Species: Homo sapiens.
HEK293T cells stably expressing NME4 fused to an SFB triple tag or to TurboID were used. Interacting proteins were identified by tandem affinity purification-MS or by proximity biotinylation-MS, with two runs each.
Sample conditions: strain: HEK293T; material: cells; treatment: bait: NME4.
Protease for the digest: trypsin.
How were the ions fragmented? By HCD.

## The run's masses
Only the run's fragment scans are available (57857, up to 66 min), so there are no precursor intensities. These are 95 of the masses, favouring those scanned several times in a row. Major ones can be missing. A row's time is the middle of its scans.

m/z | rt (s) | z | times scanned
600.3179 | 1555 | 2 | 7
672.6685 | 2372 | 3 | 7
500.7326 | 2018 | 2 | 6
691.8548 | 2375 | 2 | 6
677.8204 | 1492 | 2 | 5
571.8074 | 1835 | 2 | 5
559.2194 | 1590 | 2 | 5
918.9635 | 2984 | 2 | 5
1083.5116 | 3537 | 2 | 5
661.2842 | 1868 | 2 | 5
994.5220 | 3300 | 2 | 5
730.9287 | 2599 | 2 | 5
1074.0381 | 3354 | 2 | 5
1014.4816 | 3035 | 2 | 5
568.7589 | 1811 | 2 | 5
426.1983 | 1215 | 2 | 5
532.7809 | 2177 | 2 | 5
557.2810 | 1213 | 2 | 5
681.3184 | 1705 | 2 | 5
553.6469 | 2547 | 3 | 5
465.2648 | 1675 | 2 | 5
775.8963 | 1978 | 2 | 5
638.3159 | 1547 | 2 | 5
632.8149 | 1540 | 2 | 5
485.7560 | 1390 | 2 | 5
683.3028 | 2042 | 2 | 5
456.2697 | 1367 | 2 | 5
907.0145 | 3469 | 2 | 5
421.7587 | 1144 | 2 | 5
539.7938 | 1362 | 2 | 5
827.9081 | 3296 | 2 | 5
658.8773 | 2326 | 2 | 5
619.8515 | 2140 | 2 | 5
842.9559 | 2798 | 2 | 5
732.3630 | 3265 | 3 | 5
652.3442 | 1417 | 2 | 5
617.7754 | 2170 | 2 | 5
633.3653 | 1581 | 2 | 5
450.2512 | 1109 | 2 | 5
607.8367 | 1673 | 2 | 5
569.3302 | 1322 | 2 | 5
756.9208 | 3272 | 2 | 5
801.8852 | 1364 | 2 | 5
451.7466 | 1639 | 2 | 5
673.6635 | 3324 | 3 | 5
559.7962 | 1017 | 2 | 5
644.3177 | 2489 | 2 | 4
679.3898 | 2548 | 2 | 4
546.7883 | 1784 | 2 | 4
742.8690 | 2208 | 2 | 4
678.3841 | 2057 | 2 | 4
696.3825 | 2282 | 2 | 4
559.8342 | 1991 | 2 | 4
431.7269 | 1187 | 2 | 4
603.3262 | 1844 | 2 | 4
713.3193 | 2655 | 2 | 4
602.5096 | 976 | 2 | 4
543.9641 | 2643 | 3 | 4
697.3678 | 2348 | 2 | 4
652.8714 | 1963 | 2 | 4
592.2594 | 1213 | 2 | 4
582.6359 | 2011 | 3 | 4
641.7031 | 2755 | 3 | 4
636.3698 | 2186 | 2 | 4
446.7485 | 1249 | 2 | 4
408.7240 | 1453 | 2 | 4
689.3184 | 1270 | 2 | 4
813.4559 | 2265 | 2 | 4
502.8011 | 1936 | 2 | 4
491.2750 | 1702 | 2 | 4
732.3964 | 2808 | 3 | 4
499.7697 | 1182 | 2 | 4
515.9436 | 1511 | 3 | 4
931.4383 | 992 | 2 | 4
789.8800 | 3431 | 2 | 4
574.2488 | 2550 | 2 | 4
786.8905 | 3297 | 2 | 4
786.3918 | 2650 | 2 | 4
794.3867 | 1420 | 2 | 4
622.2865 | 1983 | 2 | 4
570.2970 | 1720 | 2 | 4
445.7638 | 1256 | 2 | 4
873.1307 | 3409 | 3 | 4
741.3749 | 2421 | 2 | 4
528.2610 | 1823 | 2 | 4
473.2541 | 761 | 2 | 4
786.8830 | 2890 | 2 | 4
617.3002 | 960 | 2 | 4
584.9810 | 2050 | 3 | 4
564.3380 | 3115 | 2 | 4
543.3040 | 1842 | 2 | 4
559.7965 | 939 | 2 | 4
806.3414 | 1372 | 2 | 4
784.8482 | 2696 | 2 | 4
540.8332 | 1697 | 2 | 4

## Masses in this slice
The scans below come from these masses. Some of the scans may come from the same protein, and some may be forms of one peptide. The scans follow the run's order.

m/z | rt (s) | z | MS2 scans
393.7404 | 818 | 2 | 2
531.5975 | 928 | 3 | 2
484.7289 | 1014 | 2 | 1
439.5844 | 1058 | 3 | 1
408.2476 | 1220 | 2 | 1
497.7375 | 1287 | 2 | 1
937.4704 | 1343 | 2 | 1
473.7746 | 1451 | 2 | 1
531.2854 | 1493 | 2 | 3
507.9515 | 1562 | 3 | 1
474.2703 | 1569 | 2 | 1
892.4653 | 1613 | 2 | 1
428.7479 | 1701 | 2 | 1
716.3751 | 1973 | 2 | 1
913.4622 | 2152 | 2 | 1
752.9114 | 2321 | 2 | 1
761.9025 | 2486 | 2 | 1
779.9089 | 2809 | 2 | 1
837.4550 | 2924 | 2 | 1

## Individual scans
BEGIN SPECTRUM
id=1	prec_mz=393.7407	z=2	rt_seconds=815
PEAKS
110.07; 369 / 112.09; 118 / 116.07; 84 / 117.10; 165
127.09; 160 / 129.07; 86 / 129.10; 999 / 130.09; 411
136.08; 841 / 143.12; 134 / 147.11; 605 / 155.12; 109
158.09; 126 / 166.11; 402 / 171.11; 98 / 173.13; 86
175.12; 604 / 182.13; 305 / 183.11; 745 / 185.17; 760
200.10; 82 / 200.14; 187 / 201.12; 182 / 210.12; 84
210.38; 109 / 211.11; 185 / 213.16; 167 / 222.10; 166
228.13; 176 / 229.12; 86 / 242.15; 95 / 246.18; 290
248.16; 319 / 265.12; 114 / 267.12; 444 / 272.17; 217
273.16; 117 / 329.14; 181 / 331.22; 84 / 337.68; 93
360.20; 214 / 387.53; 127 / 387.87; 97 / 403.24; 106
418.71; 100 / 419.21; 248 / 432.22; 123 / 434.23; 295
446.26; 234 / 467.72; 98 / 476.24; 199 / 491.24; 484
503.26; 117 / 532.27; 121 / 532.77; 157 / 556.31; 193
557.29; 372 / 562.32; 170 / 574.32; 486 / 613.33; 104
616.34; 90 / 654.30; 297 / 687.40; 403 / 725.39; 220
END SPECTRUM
Rank 1: VLQAEVK
ID confidence: 0.99
Lower-ranked matches: n/a
From: Acetyl-CoA carboxylase 2 (ACACB, O00763)
Ion assignments: 129.10: y1-H2O, 185.17: a2, 147.11: y1, 574.32: y5, 130.09: y1-NH3, 687.40: y6, 557.29: y5-NH3, 246.18: y2, 446.26: y4, 556.31: y5-H2O, 329.14: internal QAE, 213.16: b2

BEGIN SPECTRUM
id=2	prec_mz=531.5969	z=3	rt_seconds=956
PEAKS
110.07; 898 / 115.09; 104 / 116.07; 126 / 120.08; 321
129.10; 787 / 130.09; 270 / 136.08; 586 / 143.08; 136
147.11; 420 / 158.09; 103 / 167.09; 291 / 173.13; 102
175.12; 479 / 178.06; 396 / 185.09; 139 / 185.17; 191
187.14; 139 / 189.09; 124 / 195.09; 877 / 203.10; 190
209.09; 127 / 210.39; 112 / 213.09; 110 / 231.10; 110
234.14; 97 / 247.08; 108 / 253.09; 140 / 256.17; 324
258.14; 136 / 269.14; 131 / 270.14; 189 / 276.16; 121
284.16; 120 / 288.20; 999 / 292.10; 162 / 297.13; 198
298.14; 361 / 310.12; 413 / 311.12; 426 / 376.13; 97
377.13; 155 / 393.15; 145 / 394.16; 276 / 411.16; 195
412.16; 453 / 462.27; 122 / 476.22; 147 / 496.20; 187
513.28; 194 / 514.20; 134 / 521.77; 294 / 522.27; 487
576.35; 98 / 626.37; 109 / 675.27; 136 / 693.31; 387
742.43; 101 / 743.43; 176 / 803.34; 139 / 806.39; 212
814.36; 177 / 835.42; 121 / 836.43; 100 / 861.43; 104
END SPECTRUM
Rank 1: TETLPVHSTSYSNR at M+1
ID confidence: 0.45
Lower-ranked matches: MKETAENYLGHTAK (0.20); something else (0.35)
From: Centrosome-associated protein ALMS1 (ALMS1, Q8TCU4), if the peptide is right
Ion assignments (first sequence): 110.07: imm H, 136.08: imm Y, 175.12: y1, 203.10: a2, 814.36: y7, 476.22: y8++, 213.09: b2-H2O, 231.10: b2, 158.09: y1-NH3

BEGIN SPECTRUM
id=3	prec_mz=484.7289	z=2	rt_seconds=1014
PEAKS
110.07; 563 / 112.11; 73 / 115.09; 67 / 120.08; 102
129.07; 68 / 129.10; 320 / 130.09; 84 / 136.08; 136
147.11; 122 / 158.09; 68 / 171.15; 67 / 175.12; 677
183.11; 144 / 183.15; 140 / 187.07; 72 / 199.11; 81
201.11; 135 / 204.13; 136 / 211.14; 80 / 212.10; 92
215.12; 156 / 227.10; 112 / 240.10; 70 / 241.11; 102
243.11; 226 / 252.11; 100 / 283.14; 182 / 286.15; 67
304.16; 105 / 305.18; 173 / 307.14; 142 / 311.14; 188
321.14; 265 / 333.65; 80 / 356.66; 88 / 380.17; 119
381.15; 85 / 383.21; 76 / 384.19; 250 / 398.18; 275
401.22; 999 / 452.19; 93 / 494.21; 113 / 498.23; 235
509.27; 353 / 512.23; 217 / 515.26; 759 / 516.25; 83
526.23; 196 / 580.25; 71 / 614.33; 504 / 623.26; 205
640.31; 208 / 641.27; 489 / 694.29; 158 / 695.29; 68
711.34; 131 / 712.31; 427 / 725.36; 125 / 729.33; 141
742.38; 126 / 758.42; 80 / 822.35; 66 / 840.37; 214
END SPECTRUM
Rank 1: EGAAMGFTGK
ID confidence: 0.90
Lower-ranked matches: n/a
From: Citramalyl-CoA lyase, mitochondrial (CLYBL, Q8N0X4)
Ion assignments: 509.27: y5, 129.10: y1-H2O, 640.31: y6, 311.14: b4-H2O, 305.18: y3, 204.13: y2, 147.11: y1, 120.08: imm F, 130.09: y1-NH3, 187.07: b2, 240.10: b3-H2O, 822.35: b9

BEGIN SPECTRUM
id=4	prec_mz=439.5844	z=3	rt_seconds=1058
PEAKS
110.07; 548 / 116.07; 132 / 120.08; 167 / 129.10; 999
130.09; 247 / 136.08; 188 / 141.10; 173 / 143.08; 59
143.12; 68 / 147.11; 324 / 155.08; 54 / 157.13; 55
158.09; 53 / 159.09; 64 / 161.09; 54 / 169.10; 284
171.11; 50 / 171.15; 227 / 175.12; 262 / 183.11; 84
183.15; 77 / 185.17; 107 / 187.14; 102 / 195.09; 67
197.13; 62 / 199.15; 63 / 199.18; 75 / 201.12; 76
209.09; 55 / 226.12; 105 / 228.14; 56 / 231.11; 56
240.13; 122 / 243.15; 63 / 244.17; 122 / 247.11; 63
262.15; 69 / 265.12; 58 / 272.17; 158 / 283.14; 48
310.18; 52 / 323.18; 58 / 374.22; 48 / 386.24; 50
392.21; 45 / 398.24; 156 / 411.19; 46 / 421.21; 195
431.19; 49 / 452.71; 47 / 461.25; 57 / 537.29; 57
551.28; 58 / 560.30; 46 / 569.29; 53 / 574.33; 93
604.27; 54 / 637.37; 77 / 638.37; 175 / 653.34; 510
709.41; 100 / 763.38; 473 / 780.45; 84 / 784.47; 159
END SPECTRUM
Rank 1: VVINKPESAGFR
ID confidence: 0.90
Lower-ranked matches: n/a
From: Centrosome-associated protein ALMS1 (ALMS1, Q8TCU4)
Ion assignments: 763.38: y7, 175.12: y1, 171.15: a2, 120.08: imm F, 199.15: b2, 551.28: y10-NH3++, 461.25: b9-NH3++, 537.29: y5, 158.09: y1-NH3

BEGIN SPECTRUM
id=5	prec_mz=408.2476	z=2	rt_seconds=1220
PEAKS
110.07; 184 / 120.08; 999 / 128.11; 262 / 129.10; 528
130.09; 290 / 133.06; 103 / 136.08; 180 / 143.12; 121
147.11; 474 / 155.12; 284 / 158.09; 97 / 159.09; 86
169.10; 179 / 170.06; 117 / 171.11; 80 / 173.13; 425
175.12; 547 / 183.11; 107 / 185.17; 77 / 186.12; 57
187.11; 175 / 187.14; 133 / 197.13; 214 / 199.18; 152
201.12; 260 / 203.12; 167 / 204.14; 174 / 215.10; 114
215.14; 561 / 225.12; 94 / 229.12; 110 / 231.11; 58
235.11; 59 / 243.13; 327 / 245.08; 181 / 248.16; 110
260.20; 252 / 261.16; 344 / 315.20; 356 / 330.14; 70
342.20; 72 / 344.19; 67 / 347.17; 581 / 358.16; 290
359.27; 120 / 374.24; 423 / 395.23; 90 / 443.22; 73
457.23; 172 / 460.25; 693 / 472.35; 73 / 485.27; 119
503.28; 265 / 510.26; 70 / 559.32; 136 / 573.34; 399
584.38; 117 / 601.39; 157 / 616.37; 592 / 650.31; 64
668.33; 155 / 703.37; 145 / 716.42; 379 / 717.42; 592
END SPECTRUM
Rank 1: VDEIVLK
ID confidence: 0.90
Lower-ranked matches: n/a
From: 5-taurinomethyluridine-[tRNA] synthase subunit MTO1, mitochondrial (MTO1, Q9Y2Z2)
Ion assignments: 129.10: y1-H2O, 147.11: y1, 716.42: y6, 130.09: y1-NH3, 260.20: y2, 187.11: a2, 457.23: b4, 601.39: y5, 359.27: y3, 215.10: b2, 472.35: y4

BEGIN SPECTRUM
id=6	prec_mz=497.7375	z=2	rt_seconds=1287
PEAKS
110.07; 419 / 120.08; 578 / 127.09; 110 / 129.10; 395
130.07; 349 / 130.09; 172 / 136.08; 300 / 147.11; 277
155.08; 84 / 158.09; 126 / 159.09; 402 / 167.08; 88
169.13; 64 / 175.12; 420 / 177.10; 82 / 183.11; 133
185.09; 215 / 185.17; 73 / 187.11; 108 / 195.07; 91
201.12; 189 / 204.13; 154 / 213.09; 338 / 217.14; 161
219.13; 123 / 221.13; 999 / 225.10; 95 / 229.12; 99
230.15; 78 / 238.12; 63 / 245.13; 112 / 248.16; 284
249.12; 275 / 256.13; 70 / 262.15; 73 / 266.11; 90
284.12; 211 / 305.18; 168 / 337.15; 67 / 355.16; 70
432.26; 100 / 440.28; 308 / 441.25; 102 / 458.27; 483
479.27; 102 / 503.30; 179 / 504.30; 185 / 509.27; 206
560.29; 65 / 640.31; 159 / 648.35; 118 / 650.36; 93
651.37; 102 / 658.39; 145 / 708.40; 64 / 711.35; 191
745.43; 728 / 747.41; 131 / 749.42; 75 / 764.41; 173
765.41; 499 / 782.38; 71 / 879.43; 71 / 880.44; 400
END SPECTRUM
Against scan 3, this peptide measures about 26.02 Da heavier. Shared peaks include that scan's y1, y2, y3, y5 and y6. Shifted by that mass: scan 3's b2 to 213.09.
Rank 1: (+26)-EGAAMGFTGK
ID confidence: 0.75
Lower-ranked matches: something else (0.25)
From: Citramalyl-CoA lyase, mitochondrial (CLYBL, Q8N0X4), if the peptide is right
Ion assignments: 120.08: imm F, 129.10: y1-H2O, 213.09: b2, 147.11: y1, 185.09: a2, 284.12: b3, 509.27: y5, 711.35: y7, 130.09: y1-NH3, 305.18: y3, 640.31: y6, 204.13: y2, 187.11: y2-NH3, 195.07: b2-H2O, 266.11: b3-H2O, 782.38: y8, 256.13: a3, 355.16: b4, 337.15: b4-H2O

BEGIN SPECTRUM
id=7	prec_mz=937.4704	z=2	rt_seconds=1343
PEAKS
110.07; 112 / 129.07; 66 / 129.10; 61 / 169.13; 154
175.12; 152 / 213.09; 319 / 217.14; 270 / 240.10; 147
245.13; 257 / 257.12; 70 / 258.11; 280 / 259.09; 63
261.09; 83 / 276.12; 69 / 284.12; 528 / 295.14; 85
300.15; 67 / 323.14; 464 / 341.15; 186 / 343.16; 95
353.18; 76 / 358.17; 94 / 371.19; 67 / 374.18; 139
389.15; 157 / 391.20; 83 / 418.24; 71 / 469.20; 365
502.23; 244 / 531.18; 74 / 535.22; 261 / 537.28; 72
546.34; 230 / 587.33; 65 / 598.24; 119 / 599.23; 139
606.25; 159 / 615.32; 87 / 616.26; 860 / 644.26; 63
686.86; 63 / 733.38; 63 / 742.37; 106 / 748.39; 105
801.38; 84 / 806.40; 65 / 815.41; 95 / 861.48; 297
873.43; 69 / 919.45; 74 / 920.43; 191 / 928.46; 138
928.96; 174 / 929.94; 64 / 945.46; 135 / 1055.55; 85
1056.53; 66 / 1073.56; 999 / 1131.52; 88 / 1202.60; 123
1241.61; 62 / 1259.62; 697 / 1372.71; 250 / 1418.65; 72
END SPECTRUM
Rank 1: LMEQLGEPDLSDKDRK
ID confidence: 0.99
Lower-ranked matches: n/a
From: Acetyl-CoA carboxylase 2 (ACACB, O00763)
Ion assignments: 1073.56: y9, 1259.62: y11, 284.12: internal GEP, 213.09: internal PD, 861.48: y7, 258.11: internal EQ, 217.14: a2, 245.13: b2, 1372.71: y12, 502.23: b4, 546.34: y4, 928.96: p-NH3++, 389.15: internal MEQ, 240.10: internal EQ-H2O, 374.18: b3, 928.46: p-H2O++, 1202.60: y10, 742.37: y13-NH3++, 748.39: y6, 815.41: y14++, 615.32: b5, 1055.55: y9-H2O, 801.38: b7, 261.09: internal ME, 353.18: internal EQL-H2O, 537.28: y9++, 418.24: y3, 371.19: internal EQL, 300.15: internal LGE, 1056.53: y9-NH3, 806.40: y14-H2O++, 686.86: y12++, 1241.61: y11-H2O, 129.10: y1-H2O

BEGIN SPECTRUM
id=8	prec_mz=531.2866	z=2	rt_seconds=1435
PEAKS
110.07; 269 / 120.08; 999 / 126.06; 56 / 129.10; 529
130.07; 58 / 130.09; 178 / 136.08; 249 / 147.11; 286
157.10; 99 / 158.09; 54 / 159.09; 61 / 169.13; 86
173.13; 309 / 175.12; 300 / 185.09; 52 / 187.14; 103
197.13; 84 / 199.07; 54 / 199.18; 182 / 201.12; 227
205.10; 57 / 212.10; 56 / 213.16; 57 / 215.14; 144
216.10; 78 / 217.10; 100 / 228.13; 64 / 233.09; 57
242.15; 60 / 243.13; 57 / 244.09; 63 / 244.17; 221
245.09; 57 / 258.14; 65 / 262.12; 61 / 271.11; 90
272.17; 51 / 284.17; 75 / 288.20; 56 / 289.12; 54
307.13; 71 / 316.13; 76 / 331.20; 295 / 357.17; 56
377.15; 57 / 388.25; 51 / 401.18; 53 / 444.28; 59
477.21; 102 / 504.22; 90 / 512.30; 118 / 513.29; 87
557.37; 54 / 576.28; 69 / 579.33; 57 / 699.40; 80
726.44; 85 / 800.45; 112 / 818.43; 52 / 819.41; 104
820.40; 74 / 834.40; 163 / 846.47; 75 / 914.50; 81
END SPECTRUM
Rank 1: FNDQLISPK
ID confidence: 0.99
Lower-ranked matches: n/a
From: Glucocorticoid modulatory element-binding protein 1 (GMEB1, Q9Y692)
Ion assignments: 120.08: imm F, 129.10: y1-H2O, 331.20: y3, 147.11: y1, 244.17: y2, 130.09: y1-NH3, 800.45: y7, 914.50: y8, 262.12: b2, 444.28: y4, 245.09: b2-NH3, 377.15: b3, 557.37: y5

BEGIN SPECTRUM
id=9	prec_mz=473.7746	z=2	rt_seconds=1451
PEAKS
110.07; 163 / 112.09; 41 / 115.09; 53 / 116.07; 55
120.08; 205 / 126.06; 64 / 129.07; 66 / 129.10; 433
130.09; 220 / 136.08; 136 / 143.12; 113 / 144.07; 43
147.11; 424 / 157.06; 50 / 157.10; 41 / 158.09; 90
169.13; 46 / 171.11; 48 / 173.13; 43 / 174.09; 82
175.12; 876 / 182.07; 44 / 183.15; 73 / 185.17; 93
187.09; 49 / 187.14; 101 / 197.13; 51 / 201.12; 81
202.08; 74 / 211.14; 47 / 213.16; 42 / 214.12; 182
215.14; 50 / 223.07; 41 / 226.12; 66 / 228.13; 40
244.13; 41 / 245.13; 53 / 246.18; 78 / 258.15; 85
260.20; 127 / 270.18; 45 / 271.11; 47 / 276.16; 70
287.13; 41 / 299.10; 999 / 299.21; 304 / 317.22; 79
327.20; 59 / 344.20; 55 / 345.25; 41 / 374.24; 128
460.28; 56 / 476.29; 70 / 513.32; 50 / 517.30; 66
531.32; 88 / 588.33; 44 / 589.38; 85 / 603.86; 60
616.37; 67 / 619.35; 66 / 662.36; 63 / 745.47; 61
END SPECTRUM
Rank 1: NSGVLMVVK
ID confidence: 0.99
Lower-ranked matches: n/a
From: COX assembly mitochondrial protein homolog (CMC1, Q7Z7K0)
Ion assignments: 129.10: y1-H2O, 147.11: y1, 130.09: y1-NH3, 589.38: y5, 174.09: a2, 246.18: y2, 202.08: b2, 476.29: y4, 745.47: y7, 345.25: y3

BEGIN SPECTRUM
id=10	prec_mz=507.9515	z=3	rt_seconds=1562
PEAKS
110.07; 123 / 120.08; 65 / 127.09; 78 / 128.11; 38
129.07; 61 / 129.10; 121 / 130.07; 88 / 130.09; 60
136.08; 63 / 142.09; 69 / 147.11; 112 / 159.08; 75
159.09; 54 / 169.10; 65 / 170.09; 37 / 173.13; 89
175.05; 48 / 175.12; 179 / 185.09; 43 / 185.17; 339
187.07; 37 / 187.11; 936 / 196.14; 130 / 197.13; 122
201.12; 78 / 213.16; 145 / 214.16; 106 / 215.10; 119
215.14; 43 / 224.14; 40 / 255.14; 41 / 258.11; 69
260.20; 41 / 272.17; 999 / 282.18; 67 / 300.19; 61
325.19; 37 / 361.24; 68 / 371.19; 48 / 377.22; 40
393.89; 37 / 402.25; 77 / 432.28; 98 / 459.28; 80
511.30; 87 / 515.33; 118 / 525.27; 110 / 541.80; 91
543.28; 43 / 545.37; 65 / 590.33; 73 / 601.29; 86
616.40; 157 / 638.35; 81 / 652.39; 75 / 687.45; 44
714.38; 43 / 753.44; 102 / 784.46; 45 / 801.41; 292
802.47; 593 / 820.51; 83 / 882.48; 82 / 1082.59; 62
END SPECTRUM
Rank 1: QITPSLETHLVQR
ID confidence: 0.99
Lower-ranked matches: n/a
From: 5-taurinomethyluridine-[tRNA] synthase subunit MTO1, mitochondrial (MTO1, Q9Y2Z2)
Ion assignments: 175.12: y1, 110.07: imm H, 515.33: y4, 214.16: a2, 753.44: y6, 541.80: y9++, 882.48: y7, 402.25: y3, 652.39: y5, 590.33: y10++, 1082.59: y9, 377.22: y6++, 224.14: b2-H2O, 325.19: b3-H2O, 393.89: y10+++
Likely co-fragmented peptide: VLSLVDDPR, charge 2, m/z 507.29; its peaks: 213.16: b2, 272.17: y2, 300.19: b3, 601.29: y5, 714.38: y6, 801.41: y7

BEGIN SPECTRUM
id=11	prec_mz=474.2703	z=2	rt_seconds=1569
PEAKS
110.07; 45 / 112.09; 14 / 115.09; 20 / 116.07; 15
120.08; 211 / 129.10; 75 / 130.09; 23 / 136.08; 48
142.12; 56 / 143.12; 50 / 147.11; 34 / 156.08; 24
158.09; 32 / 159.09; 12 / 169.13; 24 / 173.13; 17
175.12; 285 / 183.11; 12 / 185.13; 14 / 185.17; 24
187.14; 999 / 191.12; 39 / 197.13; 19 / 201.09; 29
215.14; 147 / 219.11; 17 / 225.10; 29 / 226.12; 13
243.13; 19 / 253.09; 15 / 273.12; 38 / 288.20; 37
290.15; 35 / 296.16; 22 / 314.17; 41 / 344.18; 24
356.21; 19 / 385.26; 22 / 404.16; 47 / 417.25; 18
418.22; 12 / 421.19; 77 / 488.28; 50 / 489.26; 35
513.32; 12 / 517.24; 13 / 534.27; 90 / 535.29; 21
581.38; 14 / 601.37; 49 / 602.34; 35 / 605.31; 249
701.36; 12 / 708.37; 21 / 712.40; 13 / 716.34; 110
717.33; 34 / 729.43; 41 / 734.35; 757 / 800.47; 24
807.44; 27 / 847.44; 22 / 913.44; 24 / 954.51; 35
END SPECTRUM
Rank 1: FAQLALER
ID confidence: 0.99
Lower-ranked matches: n/a
From: E3 ubiquitin-protein ligase UBR5 (UBR5, O95071)
Ion assignments: 175.12: y1, 120.08: imm F, 488.28: y4, 601.37: y5, 729.43: y6, 191.12: a2, 158.09: y1-NH3, 800.47: y7, 356.21: y6-H2O++, 417.25: y3, 219.11: b2, 112.09: imm R-NH3, 712.40: y6-NH3
Likely co-fragmented peptide: TIEALMDR, charge 2, m/z 474.74; its peaks: 215.14: b2, 290.15: y2, 421.19: y3, 534.27: y4, 605.31: y5, 734.35: y6, 847.44: y7

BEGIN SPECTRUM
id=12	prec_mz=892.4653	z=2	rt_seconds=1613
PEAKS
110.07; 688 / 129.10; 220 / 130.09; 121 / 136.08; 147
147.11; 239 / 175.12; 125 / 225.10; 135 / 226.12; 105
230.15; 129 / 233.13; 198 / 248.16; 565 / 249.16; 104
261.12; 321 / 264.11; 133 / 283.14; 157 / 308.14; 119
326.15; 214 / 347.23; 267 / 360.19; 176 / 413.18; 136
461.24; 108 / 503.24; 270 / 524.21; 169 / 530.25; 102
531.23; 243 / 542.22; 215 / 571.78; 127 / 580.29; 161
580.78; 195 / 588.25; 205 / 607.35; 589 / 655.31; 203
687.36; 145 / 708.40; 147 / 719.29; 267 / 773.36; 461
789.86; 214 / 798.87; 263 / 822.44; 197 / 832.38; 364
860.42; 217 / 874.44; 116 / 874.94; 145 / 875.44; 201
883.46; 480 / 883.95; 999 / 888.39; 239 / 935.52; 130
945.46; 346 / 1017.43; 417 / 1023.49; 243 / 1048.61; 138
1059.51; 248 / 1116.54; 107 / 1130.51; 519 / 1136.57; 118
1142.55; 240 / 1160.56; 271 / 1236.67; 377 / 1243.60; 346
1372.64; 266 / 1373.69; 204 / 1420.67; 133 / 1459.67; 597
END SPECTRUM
Rank 1: QGPQHGMLINTPYVTK
ID confidence: 0.99
Lower-ranked matches: n/a
From: Acetyl-CoA carboxylase 2 (ACACB, O00763)
Ion assignments: 883.95: p-NH3++, 110.07: imm H, 607.35: y5, 248.16: y2, 883.46: p-H2O++, 1236.67: y11, 832.38: b8-NH3, 945.46: b9-NH3, 261.12: internal PY, 1160.56: b11-NH3, 347.23: y3, 719.29: b7-NH3, 1059.51: b10-NH3, 531.23: b5-NH3, 147.11: y1, 129.10: y1-H2O, 588.25: b6-NH3, 233.13: internal PY-CO, 822.44: y7, 580.78: b11-NH3++, 360.19: internal PYV, 580.29: b11-H2O++, 283.14: b3, 708.40: y6, 136.08: imm Y, 687.36: y12++, 1048.61: y9, 1420.67: b13-NH3, 935.52: y8, 230.15: y2-H2O, 130.09: y1-NH3, 461.24: internal TPYV, 226.12: internal PQ, 530.25: b5-H2O
Likely co-fragmented peptide: STHSELLEDYYQSGR, charge 2, m/z 892.91; its peaks: 175.12: y1, 326.15: b3, 413.18: b4, 542.22: b5, 655.31: b6, 888.39: y7, 1017.43: y8, 1130.51: y9, 1243.60: y10, 1372.64: y11, 1459.67: y12

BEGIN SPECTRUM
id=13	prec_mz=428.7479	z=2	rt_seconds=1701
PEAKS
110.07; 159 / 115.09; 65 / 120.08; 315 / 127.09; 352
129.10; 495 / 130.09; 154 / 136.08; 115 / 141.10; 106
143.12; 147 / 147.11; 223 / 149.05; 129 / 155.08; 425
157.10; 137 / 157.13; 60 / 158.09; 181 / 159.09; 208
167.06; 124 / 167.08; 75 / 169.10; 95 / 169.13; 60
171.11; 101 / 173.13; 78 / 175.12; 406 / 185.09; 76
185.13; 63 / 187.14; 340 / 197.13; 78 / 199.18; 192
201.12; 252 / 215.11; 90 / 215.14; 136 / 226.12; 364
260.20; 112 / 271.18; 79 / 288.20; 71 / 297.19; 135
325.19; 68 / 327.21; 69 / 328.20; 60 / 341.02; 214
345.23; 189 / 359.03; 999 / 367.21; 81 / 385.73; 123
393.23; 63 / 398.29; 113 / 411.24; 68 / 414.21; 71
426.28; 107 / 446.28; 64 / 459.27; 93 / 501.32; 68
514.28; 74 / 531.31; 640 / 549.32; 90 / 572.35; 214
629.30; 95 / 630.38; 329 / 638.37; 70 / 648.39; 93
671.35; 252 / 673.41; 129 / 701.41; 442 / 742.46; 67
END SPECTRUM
Rank 1: GPAVWGLR at M+1
ID confidence: 0.99
Lower-ranked matches: n/a
From: 5-taurinomethyluridine-[tRNA] synthase subunit MTO1, mitochondrial (MTO1, Q9Y2Z2)
Ion assignments: 531.31: y4, 701.41: y6, 155.08: b2, 175.12: y1, 226.12: b3, 127.09: a2, 630.38: y5, 159.09: imm W, 345.23: y3, 158.09: y1-NH3, 297.19: a4, 271.18: y2-NH3, 514.28: y4-NH3, 414.21: internal AVWG, 288.20: y2, 327.21: y3-H2O, 325.19: b4, 328.20: y3-NH3

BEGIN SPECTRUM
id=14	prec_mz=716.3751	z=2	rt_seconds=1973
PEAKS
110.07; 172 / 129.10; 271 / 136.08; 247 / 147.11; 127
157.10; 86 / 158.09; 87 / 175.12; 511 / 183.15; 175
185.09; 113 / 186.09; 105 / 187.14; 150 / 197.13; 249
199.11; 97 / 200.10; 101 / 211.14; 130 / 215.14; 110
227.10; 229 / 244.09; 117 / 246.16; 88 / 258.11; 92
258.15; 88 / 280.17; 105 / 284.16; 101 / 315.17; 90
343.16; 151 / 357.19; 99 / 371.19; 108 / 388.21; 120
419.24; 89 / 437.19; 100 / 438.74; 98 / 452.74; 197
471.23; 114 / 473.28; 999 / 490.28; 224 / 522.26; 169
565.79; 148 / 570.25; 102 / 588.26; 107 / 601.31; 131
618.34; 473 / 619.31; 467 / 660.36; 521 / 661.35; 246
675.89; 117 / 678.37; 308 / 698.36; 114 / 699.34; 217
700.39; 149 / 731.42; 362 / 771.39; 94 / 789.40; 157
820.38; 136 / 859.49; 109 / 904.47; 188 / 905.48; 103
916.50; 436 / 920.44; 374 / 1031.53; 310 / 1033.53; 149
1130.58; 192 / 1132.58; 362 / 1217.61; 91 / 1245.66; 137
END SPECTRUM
Rank 1: ITSPLMEPSSIEK
ID confidence: 0.99
Lower-ranked matches: n/a
From: Proteasome subunit alpha type-5 (PSMA5, P28066)
Ion assignments: 660.36: y6, 920.44: y8, 129.10: y1-H2O, 197.13: b2-H2O, 1130.58: y10, 789.40: y7, 187.14: a2, 1033.53: y9, 565.79: y10++, 147.11: y1, 471.23: internal PLME, 215.14: b2, 284.16: b3-H2O, 771.39: y7-H2O, 1217.61: y11, 258.15: y2-H2O
Likely co-fragmented peptide: KIHNANPELTDGQIQAMLR, charge 3, m/z 717.05; its peaks: 175.12: y1, 419.24: y3, 490.28: y4, 618.34: y5, 678.37: b6, 731.42: y6, 859.49: y7, 904.47: b8, 916.50: y8, 1031.53: y9, 1132.58: y10, 1245.66: y11

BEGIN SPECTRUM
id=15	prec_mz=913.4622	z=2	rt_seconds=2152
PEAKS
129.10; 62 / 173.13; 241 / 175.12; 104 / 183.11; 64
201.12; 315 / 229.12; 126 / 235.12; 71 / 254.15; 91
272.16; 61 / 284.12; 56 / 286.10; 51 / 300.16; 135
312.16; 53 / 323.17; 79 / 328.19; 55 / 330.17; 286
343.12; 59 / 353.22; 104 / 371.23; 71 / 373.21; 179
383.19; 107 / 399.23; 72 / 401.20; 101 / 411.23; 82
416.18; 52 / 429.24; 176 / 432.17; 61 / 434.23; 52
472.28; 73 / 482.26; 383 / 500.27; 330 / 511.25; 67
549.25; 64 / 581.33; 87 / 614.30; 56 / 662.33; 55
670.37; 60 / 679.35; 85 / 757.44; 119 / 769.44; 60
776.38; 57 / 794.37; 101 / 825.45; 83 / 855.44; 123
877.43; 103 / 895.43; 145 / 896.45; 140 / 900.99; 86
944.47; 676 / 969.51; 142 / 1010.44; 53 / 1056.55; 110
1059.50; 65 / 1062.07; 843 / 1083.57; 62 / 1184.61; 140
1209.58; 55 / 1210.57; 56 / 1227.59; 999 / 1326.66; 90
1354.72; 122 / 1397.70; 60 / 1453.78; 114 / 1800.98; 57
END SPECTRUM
Rank 1: TVEVAVPADPANLDSEAK
ID confidence: 0.99
Lower-ranked matches: n/a
From: Acetyl-CoA carboxylase 2 (ACACB, O00763)
Ion assignments: 1227.59: y12, 944.47: y9, 482.26: b5-H2O, 500.27: b5, 201.12: b2, 330.17: b3, 173.13: a2, 429.24: b4, 300.16: internal EVA, 229.12: internal VE, 383.19: internal VPAD, 1326.66: y13, 581.33: b6-H2O, 411.23: b4-H2O, 472.28: a5, 399.23: internal VEVA, 511.25: internal PANLD, 1059.50: y10, 549.25: y5, 183.11: b2-H2O, 129.10: y1-H2O, 1397.70: y14, 776.38: y7, 614.30: y12++, 1210.57: y12-NH3, 284.12: internal PAD, 662.33: y6, 1209.58: y12-H2O, 328.19: internal VEV, 312.16: b3-H2O, 434.23: y4

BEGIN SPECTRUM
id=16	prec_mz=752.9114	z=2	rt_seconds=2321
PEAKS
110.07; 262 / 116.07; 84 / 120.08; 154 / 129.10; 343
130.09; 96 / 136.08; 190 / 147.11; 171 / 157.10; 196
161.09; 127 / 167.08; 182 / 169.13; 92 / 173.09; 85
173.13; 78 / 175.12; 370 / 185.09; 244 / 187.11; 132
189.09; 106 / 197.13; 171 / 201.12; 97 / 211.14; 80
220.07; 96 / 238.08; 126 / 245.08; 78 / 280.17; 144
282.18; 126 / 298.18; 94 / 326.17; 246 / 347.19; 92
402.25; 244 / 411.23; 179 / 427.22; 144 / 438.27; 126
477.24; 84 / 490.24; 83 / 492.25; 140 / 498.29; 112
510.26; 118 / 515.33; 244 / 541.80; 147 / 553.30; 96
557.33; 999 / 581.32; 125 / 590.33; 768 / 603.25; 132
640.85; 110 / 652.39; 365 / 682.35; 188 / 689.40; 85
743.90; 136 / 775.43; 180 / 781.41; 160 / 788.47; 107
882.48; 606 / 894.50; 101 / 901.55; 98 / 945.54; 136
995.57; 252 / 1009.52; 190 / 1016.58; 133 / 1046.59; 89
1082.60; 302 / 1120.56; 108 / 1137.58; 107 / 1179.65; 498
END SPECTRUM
Relative to scan 10, this peptide measures about 17.02 Da lighter. Recurring here: scan 10's y1, y3, y4, y5, y7, y9, y9++ and y10++.
Rank 1: (pyro)-QITPSLETHLVQR
ID confidence: 0.99
Lower-ranked matches: n/a
From: 5-taurinomethyluridine-[tRNA] synthase subunit MTO1, mitochondrial (MTO1, Q9Y2Z2)
Ion assignments: 590.33: y10++, 882.48: y7, 1179.65: y10, 175.12: y1, 652.39: y5, 1082.60: y9, 110.07: imm H, 995.57: y8, 326.17: b3, 402.25: y3, 515.33: y4, 185.09: internal PS, 157.10: internal PS-CO, 167.08: internal PS-H2O, 197.13: a2, 541.80: y9++, 427.22: internal PSLE, 492.25: b5-H2O, 581.32: y10-H2O++, 510.26: b5, 498.29: y8++, 640.85: y11++, 201.12: internal SL, 298.18: a3, 173.13: internal SL-CO

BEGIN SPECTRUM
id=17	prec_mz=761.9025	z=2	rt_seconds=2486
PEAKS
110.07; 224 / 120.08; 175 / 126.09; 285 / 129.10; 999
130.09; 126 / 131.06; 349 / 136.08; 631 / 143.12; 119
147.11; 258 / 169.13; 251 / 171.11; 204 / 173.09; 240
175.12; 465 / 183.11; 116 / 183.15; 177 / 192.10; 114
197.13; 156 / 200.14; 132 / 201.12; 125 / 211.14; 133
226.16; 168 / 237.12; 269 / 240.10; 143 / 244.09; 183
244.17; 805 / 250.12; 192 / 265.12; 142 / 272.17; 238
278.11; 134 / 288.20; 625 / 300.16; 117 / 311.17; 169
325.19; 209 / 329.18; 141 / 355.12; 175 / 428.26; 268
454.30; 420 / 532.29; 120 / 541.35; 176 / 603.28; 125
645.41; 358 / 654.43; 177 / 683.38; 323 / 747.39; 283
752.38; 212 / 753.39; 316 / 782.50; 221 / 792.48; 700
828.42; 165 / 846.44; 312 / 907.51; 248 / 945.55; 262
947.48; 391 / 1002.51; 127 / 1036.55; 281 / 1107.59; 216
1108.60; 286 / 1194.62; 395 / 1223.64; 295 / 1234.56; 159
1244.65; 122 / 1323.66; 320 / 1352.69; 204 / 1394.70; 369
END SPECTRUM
Rank 1: KAESAEDFPILFR
ID confidence: 0.99
Lower-ranked matches: n/a
From: Acetyl-CoA carboxylase 2 (ACACB, O00763)
Ion assignments: 792.48: y6, 175.12: y1, 1194.62: y10, 1394.70: y12, 645.41: y5, 1323.66: y11, 753.39: p-NH3++, 1036.55: y8, 907.51: y7, 1107.59: y9, 120.08: imm F, 311.17: b3-H2O, 329.18: b3, 200.14: b2, 183.11: b2-NH3
Likely co-fragmented peptide: YTPVQQGPVGVNVTYGGDPIPK, charge 3, m/z 762.73; its peaks: 147.11: y1, 244.17: y2, 265.12: b2, 454.30: y4, 683.38: y7, 846.44: y8, 947.48: y9

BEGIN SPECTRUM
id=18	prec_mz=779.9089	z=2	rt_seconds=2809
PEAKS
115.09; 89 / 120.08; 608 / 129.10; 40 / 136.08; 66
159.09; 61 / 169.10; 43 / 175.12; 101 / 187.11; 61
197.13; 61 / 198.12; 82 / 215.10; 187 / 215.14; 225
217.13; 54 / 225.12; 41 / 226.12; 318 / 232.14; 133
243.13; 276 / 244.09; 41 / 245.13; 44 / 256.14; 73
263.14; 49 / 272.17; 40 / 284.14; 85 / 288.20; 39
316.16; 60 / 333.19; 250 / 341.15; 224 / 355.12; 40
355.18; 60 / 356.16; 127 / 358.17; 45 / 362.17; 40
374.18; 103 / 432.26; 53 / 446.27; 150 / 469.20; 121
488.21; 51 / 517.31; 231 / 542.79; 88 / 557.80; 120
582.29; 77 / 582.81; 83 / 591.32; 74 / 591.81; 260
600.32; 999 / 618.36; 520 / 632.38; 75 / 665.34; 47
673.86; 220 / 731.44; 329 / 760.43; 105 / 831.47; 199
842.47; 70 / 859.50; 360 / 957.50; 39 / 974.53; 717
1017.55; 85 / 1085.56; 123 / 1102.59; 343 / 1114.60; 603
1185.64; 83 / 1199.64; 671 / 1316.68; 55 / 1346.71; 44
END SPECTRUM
Rank 1: EIMAPWAQTVVTGR
ID confidence: 0.99
Lower-ranked matches: n/a
From: Acetyl-CoA carboxylase 2 (ACACB, O00763)
Ion assignments: 1114.60: y10, 243.13: b2, 333.19: y3, 215.14: a2, 831.47: y8, 232.14: y2, 356.16: b3-H2O, 557.80: y10++, 760.43: y7, 374.18: b3, 175.12: y1, 1017.55: y9, 1185.64: y11, 632.38: y6, 159.09: imm W, 316.16: y3-NH3, 355.18: internal APW, 1316.68: y12, 432.26: y4, 225.12: b2-H2O
Likely co-fragmented peptide: VDFPQDQLTALTGR, charge 2, m/z 780.91; its peaks: 215.10: b2, 362.17: b3, 446.27: y4, 517.31: y5, 618.36: y6, 731.44: y7, 859.50: y8, 974.53: y9, 1102.59: y10, 1199.64: y11, 1346.71: y12

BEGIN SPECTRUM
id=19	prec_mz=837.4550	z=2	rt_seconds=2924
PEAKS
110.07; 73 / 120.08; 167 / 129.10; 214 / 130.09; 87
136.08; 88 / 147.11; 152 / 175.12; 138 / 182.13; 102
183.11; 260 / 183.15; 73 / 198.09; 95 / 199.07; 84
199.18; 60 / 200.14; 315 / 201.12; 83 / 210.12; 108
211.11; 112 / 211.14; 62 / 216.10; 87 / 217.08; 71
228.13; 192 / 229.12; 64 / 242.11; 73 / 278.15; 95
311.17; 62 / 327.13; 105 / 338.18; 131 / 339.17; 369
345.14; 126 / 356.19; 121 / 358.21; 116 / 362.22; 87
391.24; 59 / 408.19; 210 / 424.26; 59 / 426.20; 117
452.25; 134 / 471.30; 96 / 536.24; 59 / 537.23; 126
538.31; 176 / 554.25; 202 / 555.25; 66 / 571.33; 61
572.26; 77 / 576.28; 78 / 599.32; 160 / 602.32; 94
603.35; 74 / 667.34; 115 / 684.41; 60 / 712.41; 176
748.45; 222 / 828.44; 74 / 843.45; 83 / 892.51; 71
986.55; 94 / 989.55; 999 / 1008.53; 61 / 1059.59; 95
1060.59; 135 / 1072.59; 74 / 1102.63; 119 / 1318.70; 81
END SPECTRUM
Rank 1: QVQSEIPGSPIFLMK
ID confidence: 0.99
Lower-ranked matches: n/a
From: Acetyl-CoA carboxylase 2 (ACACB, O00763)
Ion assignments: 989.55: y9, 339.17: b3-NH3, 200.14: a2, 748.45: y6, 129.10: y1-H2O, 554.25: b5-H2O, 228.13: b2, 538.31: y4, 120.08: imm F, 599.32: internal PGSPIF, 147.11: y1, 452.25: internal PGSPI, 338.18: b3-H2O, 345.14: internal QSE, 356.19: b3, 1102.63: y10, 426.20: b4-NH3, 358.21: internal PIF, 667.34: b6-H2O, 211.11: b2-NH3, 210.12: b2-H2O, 327.13: internal QSE-H2O, 471.30: internal PIFL, 278.15: y2, 198.09: internal QS-H2O, 216.10: internal QS, 130.09: y1-NH3, 199.07: internal SE-H2O, 1318.70: y12, 572.26: b5, 828.44: p-H2O++, 183.15: internal IP-CO, 242.11: internal PGS, 892.51: y8, 217.08: internal SE, 555.25: b5-NH3, 211.14: internal IP, 391.24: y3

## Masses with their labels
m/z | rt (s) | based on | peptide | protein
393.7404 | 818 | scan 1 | VLQAEVK | ACACB
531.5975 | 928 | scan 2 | TETLPVHSTSYSNR at M+1 (only a guess) | ALMS1, if the peptide is right
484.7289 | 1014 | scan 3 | EGAAMGFTGK | CLYBL
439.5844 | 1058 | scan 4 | VVINKPESAGFR | ALMS1
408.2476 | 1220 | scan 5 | VDEIVLK | MTO1
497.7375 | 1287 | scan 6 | (+26)-EGAAMGFTGK (uncertain) | CLYBL, if the peptide is right
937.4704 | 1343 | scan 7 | LMEQLGEPDLSDKDRK | ACACB
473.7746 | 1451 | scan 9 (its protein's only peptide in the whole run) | NSGVLMVVK | CMC1 (rests on one peptide)
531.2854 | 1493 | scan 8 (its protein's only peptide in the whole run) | FNDQLISPK | GMEB1 (rests on one peptide)
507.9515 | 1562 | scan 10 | QITPSLETHLVQR | MTO1
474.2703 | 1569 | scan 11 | FAQLALER | UBR5
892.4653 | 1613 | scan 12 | QGPQHGMLINTPYVTK | ACACB
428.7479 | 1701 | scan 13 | GPAVWGLR at M+1 | MTO1
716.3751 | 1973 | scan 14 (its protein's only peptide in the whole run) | ITSPLMEPSSIEK | PSMA5 (rests on one peptide)
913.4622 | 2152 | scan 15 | TVEVAVPADPANLDSEAK | ACACB
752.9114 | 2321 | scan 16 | (pyro)-QITPSLETHLVQR | MTO1
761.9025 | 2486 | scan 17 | KAESAEDFPILFR | ACACB
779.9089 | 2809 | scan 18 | EIMAPWAQTVVTGR | ACACB
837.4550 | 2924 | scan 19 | QVQSEIPGSPIFLMK | ACACB

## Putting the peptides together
- Scans 1, 7, 12, 15, 17, 18 and 19: 7 peptides of Acetyl-CoA carboxylase 2 (ACACB, O00763). These scans cover residues 466-493, 1627-1633, 1684-1699, 2073-2086, 2103-2120 and 2258-2273 of its 2458 residues.
- Scans 5, 10, 13 and 16: 3 peptides of 5-taurinomethyluridine-[tRNA] synthase subunit MTO1, mitochondrial (MTO1, Q9Y2Z2). These scans cover residues 119-126, 291-297 and 414-426 of its 717 residues.